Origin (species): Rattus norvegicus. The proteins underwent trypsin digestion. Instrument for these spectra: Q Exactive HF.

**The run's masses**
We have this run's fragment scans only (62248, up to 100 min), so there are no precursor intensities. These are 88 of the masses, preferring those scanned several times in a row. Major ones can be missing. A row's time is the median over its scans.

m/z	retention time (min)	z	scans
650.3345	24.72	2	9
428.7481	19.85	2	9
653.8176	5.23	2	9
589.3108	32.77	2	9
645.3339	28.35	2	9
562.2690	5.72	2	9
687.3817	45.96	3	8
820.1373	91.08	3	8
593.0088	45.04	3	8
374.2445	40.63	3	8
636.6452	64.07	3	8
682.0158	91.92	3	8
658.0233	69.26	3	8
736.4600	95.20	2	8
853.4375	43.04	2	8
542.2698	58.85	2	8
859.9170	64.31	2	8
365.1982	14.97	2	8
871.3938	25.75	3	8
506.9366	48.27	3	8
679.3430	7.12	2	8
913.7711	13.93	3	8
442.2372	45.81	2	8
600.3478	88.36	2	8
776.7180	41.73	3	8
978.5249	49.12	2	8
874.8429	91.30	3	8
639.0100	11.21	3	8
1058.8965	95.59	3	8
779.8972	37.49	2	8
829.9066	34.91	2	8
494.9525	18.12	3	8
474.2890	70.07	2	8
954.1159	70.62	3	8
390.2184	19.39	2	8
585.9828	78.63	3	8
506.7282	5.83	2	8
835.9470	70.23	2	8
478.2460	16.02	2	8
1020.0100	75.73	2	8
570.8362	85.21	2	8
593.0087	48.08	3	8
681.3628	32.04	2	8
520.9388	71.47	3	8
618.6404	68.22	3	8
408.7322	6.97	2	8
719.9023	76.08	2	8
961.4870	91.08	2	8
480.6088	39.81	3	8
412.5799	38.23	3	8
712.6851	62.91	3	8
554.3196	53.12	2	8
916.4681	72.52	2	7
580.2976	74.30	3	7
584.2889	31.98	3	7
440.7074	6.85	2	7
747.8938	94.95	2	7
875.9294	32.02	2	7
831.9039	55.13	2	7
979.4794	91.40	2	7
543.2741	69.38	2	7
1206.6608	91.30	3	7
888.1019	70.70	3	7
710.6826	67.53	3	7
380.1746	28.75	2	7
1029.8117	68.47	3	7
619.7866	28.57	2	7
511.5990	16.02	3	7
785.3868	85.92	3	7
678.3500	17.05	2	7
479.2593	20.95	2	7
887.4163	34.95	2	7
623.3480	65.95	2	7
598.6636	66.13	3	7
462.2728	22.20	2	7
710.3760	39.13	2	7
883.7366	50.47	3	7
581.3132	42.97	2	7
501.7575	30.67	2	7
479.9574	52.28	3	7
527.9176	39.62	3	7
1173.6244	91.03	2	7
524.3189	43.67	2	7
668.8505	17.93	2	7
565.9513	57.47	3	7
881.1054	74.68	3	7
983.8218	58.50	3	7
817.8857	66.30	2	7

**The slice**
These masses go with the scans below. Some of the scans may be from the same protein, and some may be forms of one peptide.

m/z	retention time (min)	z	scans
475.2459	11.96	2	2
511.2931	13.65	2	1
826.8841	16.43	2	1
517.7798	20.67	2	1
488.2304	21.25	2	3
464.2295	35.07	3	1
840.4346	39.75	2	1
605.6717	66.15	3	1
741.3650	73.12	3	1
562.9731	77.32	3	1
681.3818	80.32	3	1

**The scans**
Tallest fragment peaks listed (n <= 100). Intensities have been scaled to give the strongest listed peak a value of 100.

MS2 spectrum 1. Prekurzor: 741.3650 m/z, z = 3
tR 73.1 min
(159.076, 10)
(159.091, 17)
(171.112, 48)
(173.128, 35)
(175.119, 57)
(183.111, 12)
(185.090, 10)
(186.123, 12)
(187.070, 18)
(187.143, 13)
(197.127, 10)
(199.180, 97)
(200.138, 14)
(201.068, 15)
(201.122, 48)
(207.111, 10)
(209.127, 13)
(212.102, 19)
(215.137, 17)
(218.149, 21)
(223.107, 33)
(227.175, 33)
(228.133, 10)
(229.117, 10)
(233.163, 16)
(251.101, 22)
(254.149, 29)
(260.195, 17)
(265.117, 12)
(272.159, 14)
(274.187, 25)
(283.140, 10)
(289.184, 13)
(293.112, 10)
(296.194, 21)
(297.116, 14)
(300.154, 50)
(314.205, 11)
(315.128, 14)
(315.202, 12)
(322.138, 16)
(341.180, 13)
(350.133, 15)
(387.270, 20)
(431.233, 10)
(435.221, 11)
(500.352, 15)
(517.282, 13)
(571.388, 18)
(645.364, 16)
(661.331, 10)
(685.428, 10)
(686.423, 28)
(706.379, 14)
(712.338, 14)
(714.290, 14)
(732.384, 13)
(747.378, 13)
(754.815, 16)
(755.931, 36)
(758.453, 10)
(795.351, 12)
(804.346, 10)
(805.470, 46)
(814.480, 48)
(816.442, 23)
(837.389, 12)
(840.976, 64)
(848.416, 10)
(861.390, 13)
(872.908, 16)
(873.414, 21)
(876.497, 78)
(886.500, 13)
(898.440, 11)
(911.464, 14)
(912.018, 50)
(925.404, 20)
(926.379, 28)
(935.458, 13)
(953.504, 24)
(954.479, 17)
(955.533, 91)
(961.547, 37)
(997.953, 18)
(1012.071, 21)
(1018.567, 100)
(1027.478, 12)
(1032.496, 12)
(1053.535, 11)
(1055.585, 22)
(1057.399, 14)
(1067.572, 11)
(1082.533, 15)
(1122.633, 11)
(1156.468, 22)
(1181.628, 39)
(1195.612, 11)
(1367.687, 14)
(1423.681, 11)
Ion assignments:
y2 218.149
y3 289.184
y8 816.442
y9 953.504
y10 1082.533
y11 1195.612
y12 1423.681
y12^2 712.338
y14^2 837.389
y15^2 872.908
y17^2 997.953
b2 227.175
b3 314.205
y2-H2O 200.138
y2-NH3 201.122
y3-NH3 272.159
b3-H2O 296.194
a2 199.180
y15^2+i 873.414
Assignment: LLSYASYC(+125.05)IEHGDLELAAK as its M+1 isotope (0.90)
From: MICOS complex subunit MIC60 (Immt, A0A8I5Y0P8)

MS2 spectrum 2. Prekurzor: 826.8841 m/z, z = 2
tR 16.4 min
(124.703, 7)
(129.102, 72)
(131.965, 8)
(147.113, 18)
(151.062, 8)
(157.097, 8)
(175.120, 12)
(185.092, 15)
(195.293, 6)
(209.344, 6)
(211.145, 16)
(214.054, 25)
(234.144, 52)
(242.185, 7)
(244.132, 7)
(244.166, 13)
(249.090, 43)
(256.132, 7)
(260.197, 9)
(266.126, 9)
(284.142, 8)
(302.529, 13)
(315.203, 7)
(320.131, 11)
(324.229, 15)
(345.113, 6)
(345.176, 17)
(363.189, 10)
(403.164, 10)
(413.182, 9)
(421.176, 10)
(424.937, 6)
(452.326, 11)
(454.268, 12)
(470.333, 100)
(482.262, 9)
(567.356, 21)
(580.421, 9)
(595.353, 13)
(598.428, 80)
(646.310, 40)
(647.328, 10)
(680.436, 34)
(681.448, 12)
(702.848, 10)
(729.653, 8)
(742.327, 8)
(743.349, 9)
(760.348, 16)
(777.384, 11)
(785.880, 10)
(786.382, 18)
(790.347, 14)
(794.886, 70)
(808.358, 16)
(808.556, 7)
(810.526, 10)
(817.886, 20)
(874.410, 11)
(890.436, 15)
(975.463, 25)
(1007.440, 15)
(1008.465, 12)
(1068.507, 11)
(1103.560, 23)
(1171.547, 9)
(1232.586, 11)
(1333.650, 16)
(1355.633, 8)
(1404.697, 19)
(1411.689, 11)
Ion assignments:
y1 147.113
y2 234.144
y3 363.189
y5 646.310
y6 760.348
y7 874.410
y8 975.463
y9 1103.560
y10 1232.586
y11 1333.650
y12 1404.697
y12^2 702.848
b2 249.090
b3 320.131
b4 421.176
b9 1007.440
y1-H2O 129.102
y3-H2O 345.176
y6-NH3 743.349
b2-CH4SO 185.092
b3-CH4SO 256.132
b4-H2O 403.164
b12-CH4SO 1355.633
precursor-CH4SO^2 794.886
precursor-H2O^2 817.886
internal PWE 413.182
Assignment: TM(+15.99)ATEKTNNPWESK (0.99)
From: ATP synthase complex subunit 8 (Mt-atp8, Q5UAJ5)

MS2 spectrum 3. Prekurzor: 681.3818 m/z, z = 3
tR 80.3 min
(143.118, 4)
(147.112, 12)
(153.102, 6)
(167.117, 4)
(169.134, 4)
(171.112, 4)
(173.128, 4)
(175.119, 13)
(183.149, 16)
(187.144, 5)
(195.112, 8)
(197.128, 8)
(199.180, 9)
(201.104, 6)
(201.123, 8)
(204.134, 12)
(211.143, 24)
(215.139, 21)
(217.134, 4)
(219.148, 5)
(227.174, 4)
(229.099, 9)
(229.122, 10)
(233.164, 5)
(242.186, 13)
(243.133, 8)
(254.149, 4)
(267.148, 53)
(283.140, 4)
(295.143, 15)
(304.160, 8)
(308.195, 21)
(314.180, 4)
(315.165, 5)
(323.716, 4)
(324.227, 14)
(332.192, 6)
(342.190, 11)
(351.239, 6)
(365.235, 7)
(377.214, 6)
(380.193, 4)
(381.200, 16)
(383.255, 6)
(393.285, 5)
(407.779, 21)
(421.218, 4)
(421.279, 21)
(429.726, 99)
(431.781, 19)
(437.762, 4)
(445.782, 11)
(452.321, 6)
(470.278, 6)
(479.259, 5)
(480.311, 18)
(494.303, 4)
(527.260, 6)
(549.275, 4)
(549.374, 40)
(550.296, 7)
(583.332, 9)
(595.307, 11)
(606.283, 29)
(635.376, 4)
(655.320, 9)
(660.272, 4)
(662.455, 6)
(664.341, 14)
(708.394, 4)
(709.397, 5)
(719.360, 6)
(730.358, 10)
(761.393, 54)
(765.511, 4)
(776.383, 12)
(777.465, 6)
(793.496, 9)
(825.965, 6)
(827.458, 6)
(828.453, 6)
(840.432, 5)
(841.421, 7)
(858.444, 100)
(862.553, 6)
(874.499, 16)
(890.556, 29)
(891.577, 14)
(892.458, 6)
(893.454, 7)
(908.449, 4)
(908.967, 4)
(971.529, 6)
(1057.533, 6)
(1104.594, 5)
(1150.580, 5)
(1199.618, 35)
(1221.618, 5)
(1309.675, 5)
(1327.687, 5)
Ion assignments:
y1 147.112
y2 204.134
y3 332.192
y4 479.259
y5 550.296
y6 664.341
y7 761.393
y7^2 381.200
y8 858.444
y8^2 429.726
y9 971.529
y11 1199.618
y15^2 825.965
y16^2 874.499
y16^3 583.332
b2 295.143
y3-H2O 314.180
y3-NH3 315.165
y8-NH3 841.421
a2 267.148
internal PNA 283.140
internal PPI 308.195
internal PIL 324.227
internal PPNA 380.193
internal PPIL 421.279
internal PILK 452.321
internal LKPM 470.278
internal PPNAF 527.260
internal PPILK 549.374
internal PPNAFQ 655.320
Assignment: FFPPILKPMLPPNAFQGK (0.99)
From: 2,4-dienoyl-CoA reductase [(3E)-enoyl-CoA-producing], mitochondrial (Decr1, Q64591)

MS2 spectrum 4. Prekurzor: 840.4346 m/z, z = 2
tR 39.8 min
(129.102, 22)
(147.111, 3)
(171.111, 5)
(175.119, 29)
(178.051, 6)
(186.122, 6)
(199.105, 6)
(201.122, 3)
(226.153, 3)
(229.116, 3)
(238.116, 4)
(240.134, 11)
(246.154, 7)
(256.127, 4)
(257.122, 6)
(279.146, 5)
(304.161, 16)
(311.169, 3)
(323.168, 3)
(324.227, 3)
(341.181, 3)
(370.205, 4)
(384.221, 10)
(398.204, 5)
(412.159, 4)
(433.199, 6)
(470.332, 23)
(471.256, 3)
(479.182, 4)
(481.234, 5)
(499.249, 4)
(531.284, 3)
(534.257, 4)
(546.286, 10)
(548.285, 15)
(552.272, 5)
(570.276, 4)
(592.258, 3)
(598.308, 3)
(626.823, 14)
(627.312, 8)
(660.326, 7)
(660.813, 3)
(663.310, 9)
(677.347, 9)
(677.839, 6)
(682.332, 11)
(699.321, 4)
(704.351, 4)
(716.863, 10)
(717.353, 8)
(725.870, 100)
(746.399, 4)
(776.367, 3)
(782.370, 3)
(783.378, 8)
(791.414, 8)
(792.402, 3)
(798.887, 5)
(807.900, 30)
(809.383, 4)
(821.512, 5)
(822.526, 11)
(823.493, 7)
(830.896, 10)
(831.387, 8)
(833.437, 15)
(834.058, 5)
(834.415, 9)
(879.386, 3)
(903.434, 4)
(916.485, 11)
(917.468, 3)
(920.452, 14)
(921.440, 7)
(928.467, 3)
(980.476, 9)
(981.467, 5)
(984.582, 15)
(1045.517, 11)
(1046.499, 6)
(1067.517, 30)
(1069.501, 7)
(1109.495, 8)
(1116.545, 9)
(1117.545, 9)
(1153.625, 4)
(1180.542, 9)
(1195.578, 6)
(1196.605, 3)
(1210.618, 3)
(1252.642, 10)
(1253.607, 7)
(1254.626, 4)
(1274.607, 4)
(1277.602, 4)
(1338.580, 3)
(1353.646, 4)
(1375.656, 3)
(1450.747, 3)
Ion assignments:
y1 175.119
y2 304.161
y4 548.285
y5 663.310
y6 791.414
y7 920.452
y8 1067.517
y8^2 534.257
y9^2 598.308
y10 1252.642
y10^2 626.823
y11^2 677.347
y12 1450.747
y12^2 725.870
y13^2 783.378
b2 229.116
y7-NH3 903.434
y12-H2O^2 716.863
y12-NH3^2 717.353
a2 201.122
internal PTG-H2O 238.116
internal PTG 256.127
internal PTGK 384.221
Assignment: LDPTGKFEKDMIER as its M+1 isotope (0.99)
From: 2,4-dienoyl-CoA reductase [(3E)-enoyl-CoA-producing], mitochondrial (Decr1, Q64591)

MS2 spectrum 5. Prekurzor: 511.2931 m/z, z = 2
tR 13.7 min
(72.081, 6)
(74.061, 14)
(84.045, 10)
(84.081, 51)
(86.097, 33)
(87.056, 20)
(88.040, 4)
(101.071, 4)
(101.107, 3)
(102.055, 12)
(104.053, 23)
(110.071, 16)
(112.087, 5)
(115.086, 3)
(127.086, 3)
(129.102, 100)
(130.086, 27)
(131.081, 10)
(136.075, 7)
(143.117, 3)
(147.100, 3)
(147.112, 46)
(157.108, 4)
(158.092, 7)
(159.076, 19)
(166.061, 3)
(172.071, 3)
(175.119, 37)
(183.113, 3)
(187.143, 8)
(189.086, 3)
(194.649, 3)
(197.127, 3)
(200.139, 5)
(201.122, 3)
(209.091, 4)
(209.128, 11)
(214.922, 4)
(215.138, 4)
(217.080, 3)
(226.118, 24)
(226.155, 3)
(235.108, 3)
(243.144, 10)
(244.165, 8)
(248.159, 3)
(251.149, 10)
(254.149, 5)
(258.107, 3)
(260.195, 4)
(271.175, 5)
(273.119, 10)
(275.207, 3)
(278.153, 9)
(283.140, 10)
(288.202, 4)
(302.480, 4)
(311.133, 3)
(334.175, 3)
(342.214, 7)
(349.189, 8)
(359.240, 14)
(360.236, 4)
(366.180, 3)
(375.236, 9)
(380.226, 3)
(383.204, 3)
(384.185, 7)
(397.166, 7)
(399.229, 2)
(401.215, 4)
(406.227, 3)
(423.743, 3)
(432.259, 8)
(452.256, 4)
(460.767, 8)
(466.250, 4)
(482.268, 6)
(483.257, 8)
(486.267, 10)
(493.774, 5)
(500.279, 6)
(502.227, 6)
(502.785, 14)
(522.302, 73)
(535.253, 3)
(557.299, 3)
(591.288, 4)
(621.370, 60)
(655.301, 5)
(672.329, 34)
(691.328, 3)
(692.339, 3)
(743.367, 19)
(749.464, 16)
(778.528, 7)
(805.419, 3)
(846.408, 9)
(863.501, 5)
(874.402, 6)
Ion assignments:
y1 175.119
y2 288.202
y3 359.240
y4 522.302
y5 621.370
y6 749.464
y6^2 375.236
y7 863.501
y7^2 432.259
y8^2 460.767
b2 159.076
b3 273.119
b4 401.215
b5 500.279
y1-H2O 157.108
y1-NH3 158.092
y2-NH3 271.175
y3-NH3 342.214
y7-NH3^2 423.743
y8-NH3^2 452.256
b4-H2O 383.204
b4-NH3 384.185
b5-H2O 482.268
b5-NH3 483.257
a1 74.061
a2 131.081
precursor-NH3^2 502.785
internal VYA 334.175
Imm-V 72.081
Imm-K-NH3 84.081
Imm-L/I 86.097
Imm-N 87.056
Imm-K 101.107
Imm-R-NH3 112.087
Imm-Y 136.075
Assignment: TGNKVYAIR (0.99)
From: 2,4-dienoyl-CoA reductase [(3E)-enoyl-CoA-producing], mitochondrial (Decr1, Q64591)

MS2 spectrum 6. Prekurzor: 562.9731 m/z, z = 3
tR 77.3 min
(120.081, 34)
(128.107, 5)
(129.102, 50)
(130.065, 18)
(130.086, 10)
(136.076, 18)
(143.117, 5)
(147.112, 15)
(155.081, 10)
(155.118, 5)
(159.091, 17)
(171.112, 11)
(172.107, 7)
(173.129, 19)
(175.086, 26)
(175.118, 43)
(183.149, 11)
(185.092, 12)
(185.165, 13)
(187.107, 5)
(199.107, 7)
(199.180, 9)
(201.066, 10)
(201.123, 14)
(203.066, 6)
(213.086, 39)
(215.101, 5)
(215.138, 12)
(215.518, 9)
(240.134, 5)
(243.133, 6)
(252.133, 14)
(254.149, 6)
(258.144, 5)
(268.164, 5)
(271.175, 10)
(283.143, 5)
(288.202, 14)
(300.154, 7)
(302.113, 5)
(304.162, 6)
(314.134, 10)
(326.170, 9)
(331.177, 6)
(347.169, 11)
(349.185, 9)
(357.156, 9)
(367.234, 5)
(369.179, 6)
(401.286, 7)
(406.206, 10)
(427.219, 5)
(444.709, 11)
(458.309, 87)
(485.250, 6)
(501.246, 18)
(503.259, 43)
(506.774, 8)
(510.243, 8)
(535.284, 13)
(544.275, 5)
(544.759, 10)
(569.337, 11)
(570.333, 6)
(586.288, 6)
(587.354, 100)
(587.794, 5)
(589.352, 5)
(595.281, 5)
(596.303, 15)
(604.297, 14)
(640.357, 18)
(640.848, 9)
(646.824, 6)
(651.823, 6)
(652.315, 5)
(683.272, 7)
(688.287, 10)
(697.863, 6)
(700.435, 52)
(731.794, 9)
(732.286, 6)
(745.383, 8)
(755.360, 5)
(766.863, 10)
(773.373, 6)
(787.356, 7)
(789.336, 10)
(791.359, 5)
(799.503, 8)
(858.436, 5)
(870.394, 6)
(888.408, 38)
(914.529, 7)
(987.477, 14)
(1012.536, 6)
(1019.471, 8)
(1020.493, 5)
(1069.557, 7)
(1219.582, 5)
Ion assignments:
y1 175.118
y2 288.202
y3 401.286
y4 458.309
y5 587.354
y6 700.435
y7 799.503
y8 914.529
b2 201.123
b7 888.408
b7^2 444.709
b8 987.477
y2-NH3 271.175
y5-H2O 569.337
b7-H2O 870.394
a2 173.129
internal IEG 300.154
Imm-W 159.091
Assignment: VTKEEWDVIEGLIR (0.99)
From: 2,4-dienoyl-CoA reductase [(3E)-enoyl-CoA-producing], mitochondrial (Decr1, Q64591)

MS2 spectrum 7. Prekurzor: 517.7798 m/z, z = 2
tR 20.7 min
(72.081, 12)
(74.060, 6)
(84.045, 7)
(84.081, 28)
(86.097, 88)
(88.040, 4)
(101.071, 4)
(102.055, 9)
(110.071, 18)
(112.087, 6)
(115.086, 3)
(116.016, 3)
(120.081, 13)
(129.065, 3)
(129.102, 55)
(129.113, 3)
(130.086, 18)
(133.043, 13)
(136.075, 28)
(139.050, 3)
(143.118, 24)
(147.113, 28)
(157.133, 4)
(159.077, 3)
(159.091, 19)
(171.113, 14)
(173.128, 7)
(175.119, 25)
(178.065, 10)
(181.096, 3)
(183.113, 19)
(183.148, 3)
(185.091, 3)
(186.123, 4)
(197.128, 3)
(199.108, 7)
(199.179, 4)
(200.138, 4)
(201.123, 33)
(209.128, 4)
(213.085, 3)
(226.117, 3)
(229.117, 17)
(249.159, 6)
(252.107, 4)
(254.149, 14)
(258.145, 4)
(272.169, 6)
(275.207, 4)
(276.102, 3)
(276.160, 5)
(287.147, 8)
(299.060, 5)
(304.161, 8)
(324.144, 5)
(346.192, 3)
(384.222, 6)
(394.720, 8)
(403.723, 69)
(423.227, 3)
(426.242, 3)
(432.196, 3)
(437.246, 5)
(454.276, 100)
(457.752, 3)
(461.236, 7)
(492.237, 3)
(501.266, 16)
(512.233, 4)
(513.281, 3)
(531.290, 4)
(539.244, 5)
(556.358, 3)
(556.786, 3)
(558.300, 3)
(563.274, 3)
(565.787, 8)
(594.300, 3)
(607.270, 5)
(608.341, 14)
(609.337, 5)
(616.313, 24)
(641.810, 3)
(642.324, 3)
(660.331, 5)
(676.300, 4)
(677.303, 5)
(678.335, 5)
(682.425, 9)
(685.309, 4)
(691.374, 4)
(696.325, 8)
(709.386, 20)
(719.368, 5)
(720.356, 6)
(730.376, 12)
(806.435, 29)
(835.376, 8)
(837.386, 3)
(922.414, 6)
Ion assignments:
y1 147.113
y3 423.227
y5 608.341
y6 709.386
y7 806.435
y7^2 403.723
y8^2 461.236
b2 229.117
y1-H2O 129.102
y1-NH3 130.086
y2-H2O 258.145
y6-H2O 691.374
y6-H2O^2 346.192
y7-H2O^2 394.720
a2 201.123
internal PTGK 384.222
internal PTGKF 531.290
internal PTGKFE 660.331
Imm-T 74.060
Imm-E-H2O 84.045
Imm-K-NH3 84.081
Imm-L/I 86.097
Imm-D 88.040
Imm-E 102.055
Imm-F 120.081
Assignment: LDPTGKFEK (0.99)
From: 2,4-dienoyl-CoA reductase [(3E)-enoyl-CoA-producing], mitochondrial (Decr1, Q64591)

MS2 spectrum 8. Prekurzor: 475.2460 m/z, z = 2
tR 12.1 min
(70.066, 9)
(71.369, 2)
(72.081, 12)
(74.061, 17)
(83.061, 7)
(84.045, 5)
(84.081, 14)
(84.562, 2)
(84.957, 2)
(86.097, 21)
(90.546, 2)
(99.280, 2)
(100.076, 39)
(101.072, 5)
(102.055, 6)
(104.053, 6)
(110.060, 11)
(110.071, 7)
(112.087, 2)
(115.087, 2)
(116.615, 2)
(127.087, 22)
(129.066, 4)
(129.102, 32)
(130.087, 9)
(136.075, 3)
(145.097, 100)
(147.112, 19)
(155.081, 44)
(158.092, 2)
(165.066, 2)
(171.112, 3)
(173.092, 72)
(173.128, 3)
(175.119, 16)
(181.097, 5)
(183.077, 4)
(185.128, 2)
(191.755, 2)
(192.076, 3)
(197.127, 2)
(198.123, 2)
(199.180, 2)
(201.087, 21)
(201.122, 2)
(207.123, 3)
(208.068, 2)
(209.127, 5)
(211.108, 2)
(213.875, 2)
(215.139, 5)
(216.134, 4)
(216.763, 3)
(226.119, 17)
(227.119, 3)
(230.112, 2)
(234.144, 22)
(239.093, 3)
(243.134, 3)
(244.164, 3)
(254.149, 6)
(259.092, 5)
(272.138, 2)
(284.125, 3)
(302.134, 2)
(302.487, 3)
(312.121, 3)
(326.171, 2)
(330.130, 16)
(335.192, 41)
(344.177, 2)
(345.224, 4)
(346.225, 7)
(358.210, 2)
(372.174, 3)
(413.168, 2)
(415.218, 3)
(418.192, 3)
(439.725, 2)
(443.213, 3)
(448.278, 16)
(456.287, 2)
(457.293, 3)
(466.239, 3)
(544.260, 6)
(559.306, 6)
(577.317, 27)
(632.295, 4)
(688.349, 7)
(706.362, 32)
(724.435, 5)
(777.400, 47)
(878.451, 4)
Ion assignments:
y1 147.112
y2 234.144
y3 335.192
y4 448.278
y5 577.317
y6 706.362
y7 777.400
y8 878.451
y8^2 439.725
b2 173.092
y1-H2O 129.102
y1-NH3 130.087
y5-H2O 559.306
y6-H2O 688.349
b2-H2O 155.081
b3-H2O 226.119
a2 145.097
a3 216.134
precursor-H2O^2 466.239
internal AE-H2O 183.077
internal IT-H2O 197.127
internal AE 201.087
internal IT 215.139
internal EI 243.134
internal EE 259.092
internal TAE-H2O 284.125
internal TAE 302.134
internal AEE-H2O 312.121
internal AEE 330.130
internal EEI 372.174
internal AEEI 443.213
Imm-T 74.061
Imm-E-H2O 84.045
Imm-K-NH3 84.081
Imm-L/I 86.097
Imm-E 102.055
Assignment: ATAEEITSK (0.99)
From: 2,4-dienoyl-CoA reductase [(3E)-enoyl-CoA-producing], mitochondrial (Decr1, Q64591)

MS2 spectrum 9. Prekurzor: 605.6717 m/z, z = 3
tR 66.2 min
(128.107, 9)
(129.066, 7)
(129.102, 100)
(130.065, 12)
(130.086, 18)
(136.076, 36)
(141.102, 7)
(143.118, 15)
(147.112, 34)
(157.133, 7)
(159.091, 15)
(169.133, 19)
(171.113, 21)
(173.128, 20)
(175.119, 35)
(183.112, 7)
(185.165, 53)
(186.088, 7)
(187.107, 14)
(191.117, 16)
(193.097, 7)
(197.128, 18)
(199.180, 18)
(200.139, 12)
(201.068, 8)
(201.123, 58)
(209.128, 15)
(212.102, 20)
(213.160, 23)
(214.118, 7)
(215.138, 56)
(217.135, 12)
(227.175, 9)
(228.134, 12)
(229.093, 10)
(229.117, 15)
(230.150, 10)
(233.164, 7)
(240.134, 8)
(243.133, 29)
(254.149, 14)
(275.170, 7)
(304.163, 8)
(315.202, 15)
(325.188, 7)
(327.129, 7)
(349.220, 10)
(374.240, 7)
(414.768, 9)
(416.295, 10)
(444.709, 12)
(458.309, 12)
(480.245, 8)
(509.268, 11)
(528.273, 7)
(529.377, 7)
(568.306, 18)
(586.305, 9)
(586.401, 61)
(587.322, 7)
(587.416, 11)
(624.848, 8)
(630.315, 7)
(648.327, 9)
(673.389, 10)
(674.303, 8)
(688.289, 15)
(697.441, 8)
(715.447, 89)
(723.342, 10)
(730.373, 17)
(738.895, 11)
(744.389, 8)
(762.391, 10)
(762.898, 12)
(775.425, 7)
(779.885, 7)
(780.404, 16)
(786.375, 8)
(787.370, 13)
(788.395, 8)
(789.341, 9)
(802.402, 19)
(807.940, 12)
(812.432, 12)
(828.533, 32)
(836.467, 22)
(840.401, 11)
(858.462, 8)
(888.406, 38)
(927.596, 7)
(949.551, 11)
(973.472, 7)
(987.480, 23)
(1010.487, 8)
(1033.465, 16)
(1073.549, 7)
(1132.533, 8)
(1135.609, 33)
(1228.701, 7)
Relative to scan 6, this peptide measures about 128.10 Da heavier. Recurring here: that scan's b2, b7, b7^2 and b8. Shifted by that mass: scan 6's y2 to 416.295 (y3 here), y3 to 529.377 (y4 here), y4 to 586.401 (y5 here), y5 to 715.447 (y6 here), y6 to 828.533 (y7 here).
Ion assignments:
y1 147.112
y3 416.295
y4 529.377
y5 586.401
y6 715.447
y7 828.533
y7^2 414.768
y8 927.596
y10 1228.701
y13^2 807.940
y14^2 858.462
b2 201.123
b7 888.406
b7^2 444.709
b8 987.480
y1-H2O 129.102
y1-NH3 130.086
y3-NH3^2 200.139
y6-H2O 697.441
y6-H2O^2 349.220
b2-H2O 183.112
a2 173.128
Imm-W 159.091
Assignment: VTKEEWDVIEGLIRK (0.99)
From: 2,4-dienoyl-CoA reductase [(3E)-enoyl-CoA-producing], mitochondrial (Decr1, Q64591)

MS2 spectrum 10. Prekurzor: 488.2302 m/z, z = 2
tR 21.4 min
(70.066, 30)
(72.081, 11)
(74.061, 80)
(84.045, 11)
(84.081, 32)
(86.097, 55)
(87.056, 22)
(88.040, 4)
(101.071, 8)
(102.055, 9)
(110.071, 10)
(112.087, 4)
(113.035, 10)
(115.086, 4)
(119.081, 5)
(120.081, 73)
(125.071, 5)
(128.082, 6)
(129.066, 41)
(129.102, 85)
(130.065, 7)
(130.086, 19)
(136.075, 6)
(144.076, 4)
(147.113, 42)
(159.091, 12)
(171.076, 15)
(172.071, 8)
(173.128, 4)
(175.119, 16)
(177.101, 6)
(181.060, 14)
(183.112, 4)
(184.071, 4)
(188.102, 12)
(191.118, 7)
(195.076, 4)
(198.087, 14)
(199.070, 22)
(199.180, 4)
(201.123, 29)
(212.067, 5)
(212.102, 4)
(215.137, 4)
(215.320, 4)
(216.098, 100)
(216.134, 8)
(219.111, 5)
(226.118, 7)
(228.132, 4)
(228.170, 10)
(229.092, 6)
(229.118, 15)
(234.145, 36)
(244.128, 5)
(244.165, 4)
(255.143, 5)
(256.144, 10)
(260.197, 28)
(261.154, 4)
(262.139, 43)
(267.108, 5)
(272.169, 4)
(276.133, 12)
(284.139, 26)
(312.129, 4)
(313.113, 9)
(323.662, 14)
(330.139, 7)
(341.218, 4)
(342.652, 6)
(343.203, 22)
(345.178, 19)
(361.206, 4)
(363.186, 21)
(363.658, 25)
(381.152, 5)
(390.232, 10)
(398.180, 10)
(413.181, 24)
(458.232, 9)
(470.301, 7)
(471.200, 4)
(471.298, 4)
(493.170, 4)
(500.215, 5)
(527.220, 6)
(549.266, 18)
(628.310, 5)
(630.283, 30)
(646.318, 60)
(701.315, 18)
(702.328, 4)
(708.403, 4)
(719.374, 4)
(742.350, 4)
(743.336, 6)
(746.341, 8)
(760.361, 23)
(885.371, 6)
Relative to scan 2, the neutral mass is about 677.31 Da lighter. Shared peaks include scan 2's y1, y2, y3, y5 and y6. Shifted by that mass: that scan's b9 to 330.139 (b3 here).
Ion assignments:
y1 147.113
y2 234.145
y3 363.186
y4 549.266
y5 646.318
y5^2 323.662
y6 760.361
b2 216.098
b3 330.139
y1-H2O 129.102
y1-NH3 130.086
y2-H2O 216.134
y3-H2O 345.178
y5-H2O 628.310
y6-H2O 742.350
y6-NH3 743.336
b2-H2O 198.087
b2-NH3 199.070
b3-H2O 312.129
b3-NH3 313.113
a1 74.061
a2 188.102
internal NPW 398.180
internal PWE 413.181
internal PWES 500.215
Imm-P 70.066
Imm-E-H2O 84.045
Imm-K-NH3 84.081
Imm-N 87.056
Imm-E 102.055
Imm-W 159.091
Assignment: TNNPWESK (0.99)
From: ATP synthase complex subunit 8 (Mt-atp8, Q5UAJ5)

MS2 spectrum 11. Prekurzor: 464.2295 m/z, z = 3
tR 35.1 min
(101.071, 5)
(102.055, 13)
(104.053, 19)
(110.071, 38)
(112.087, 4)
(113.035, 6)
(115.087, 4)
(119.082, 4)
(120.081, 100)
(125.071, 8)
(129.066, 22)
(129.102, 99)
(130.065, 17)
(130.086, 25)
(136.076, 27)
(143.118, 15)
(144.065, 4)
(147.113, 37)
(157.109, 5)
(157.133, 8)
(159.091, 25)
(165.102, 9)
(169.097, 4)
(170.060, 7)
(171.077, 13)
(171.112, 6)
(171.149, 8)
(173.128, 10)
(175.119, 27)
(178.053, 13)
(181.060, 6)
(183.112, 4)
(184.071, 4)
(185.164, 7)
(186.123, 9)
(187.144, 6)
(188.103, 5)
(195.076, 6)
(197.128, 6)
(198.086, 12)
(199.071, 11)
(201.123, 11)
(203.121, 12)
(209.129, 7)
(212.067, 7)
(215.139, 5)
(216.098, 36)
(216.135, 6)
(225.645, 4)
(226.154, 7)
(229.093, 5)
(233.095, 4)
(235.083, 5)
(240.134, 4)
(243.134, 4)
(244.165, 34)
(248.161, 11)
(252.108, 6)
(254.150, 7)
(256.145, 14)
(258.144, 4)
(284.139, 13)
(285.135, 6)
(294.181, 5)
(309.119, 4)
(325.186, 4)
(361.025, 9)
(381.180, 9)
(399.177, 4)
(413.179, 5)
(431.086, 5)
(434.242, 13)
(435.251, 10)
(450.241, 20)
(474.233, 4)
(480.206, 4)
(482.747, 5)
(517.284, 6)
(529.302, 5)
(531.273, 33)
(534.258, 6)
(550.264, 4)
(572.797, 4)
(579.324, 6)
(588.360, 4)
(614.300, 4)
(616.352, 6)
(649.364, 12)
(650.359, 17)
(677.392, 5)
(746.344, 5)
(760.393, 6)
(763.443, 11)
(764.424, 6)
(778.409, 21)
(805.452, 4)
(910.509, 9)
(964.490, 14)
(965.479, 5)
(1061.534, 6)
Relative to scan 10, this peptide measures about 415.22 Da heavier. Recurring here: that scan's b2 and y1. Shifted by that mass, divided by the ion's charge: that scan's y2 to 649.364 (y5 here), y3 to 778.409 (y6 here), y4 to 964.490 (y7 here), y5 to 1061.534 (y8 here), y5^2 to 531.273 (y8^2 here).
Ion assignments:
y1 147.113
y2 248.161
y3 434.242
y5 649.364
y5^2 325.186
y6 778.409
y7 964.490
y7^2 482.747
y8 1061.534
y8^2 531.273
b2 216.098
y1-H2O 129.102
y1-NH3 130.086
y6-H2O 760.393
y7-NH3^2 474.233
b2-H2O 198.086
b2-NH3 199.071
a2 188.103
internal PWE 413.179
Imm-E 102.055
Imm-W 159.091
Assignment: TNNPWESKWTK (0.99)
From: ATP synthase complex subunit 8 (Mt-atp8, Q5UAJ5)
Likely co-fragmented peptide: MVNHFIAEFKR (3+, m/z 464.58): y1 175.119, y4 579.324, y5 650.359, y6 763.443, y7 910.509

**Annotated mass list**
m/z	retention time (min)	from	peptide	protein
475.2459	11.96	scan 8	ATAEEITSK	Decr1
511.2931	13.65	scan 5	TGNKVYAIR	Decr1
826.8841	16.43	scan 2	TM(+15.99)ATEKTNNPWESK	Mt-atp8
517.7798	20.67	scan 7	LDPTGKFEK	Decr1
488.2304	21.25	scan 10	TNNPWESK	Mt-atp8
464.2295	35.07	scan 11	TNNPWESKWTK	Mt-atp8
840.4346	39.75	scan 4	LDPTGKFEKDMIER as its M+1 isotope	Decr1
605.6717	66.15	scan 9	VTKEEWDVIEGLIRK	Decr1
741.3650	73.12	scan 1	LLSYASYC(+125.05)IEHGDLELAAK as its M+1 isotope	Immt
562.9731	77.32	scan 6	VTKEEWDVIEGLIR	Decr1
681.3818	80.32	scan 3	FFPPILKPMLPPNAFQGK	Decr1

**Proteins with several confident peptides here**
- Scans 2, 10 and 11: 3 peptides of ATP synthase complex subunit 8 (Mt-atp8, Q5UAJ5). These scans cover residues 41-57 of its 67 residues.
- Scans 3, 4, 5, 6, 7, 8 and 9: 7 peptides of 2,4-dienoyl-CoA reductase [(3E)-enoyl-CoA-producing], mitochondrial (Decr1, Q64591). These scans cover residues 43-60, 98-115, 252-265 and 317-331 of its 335 residues.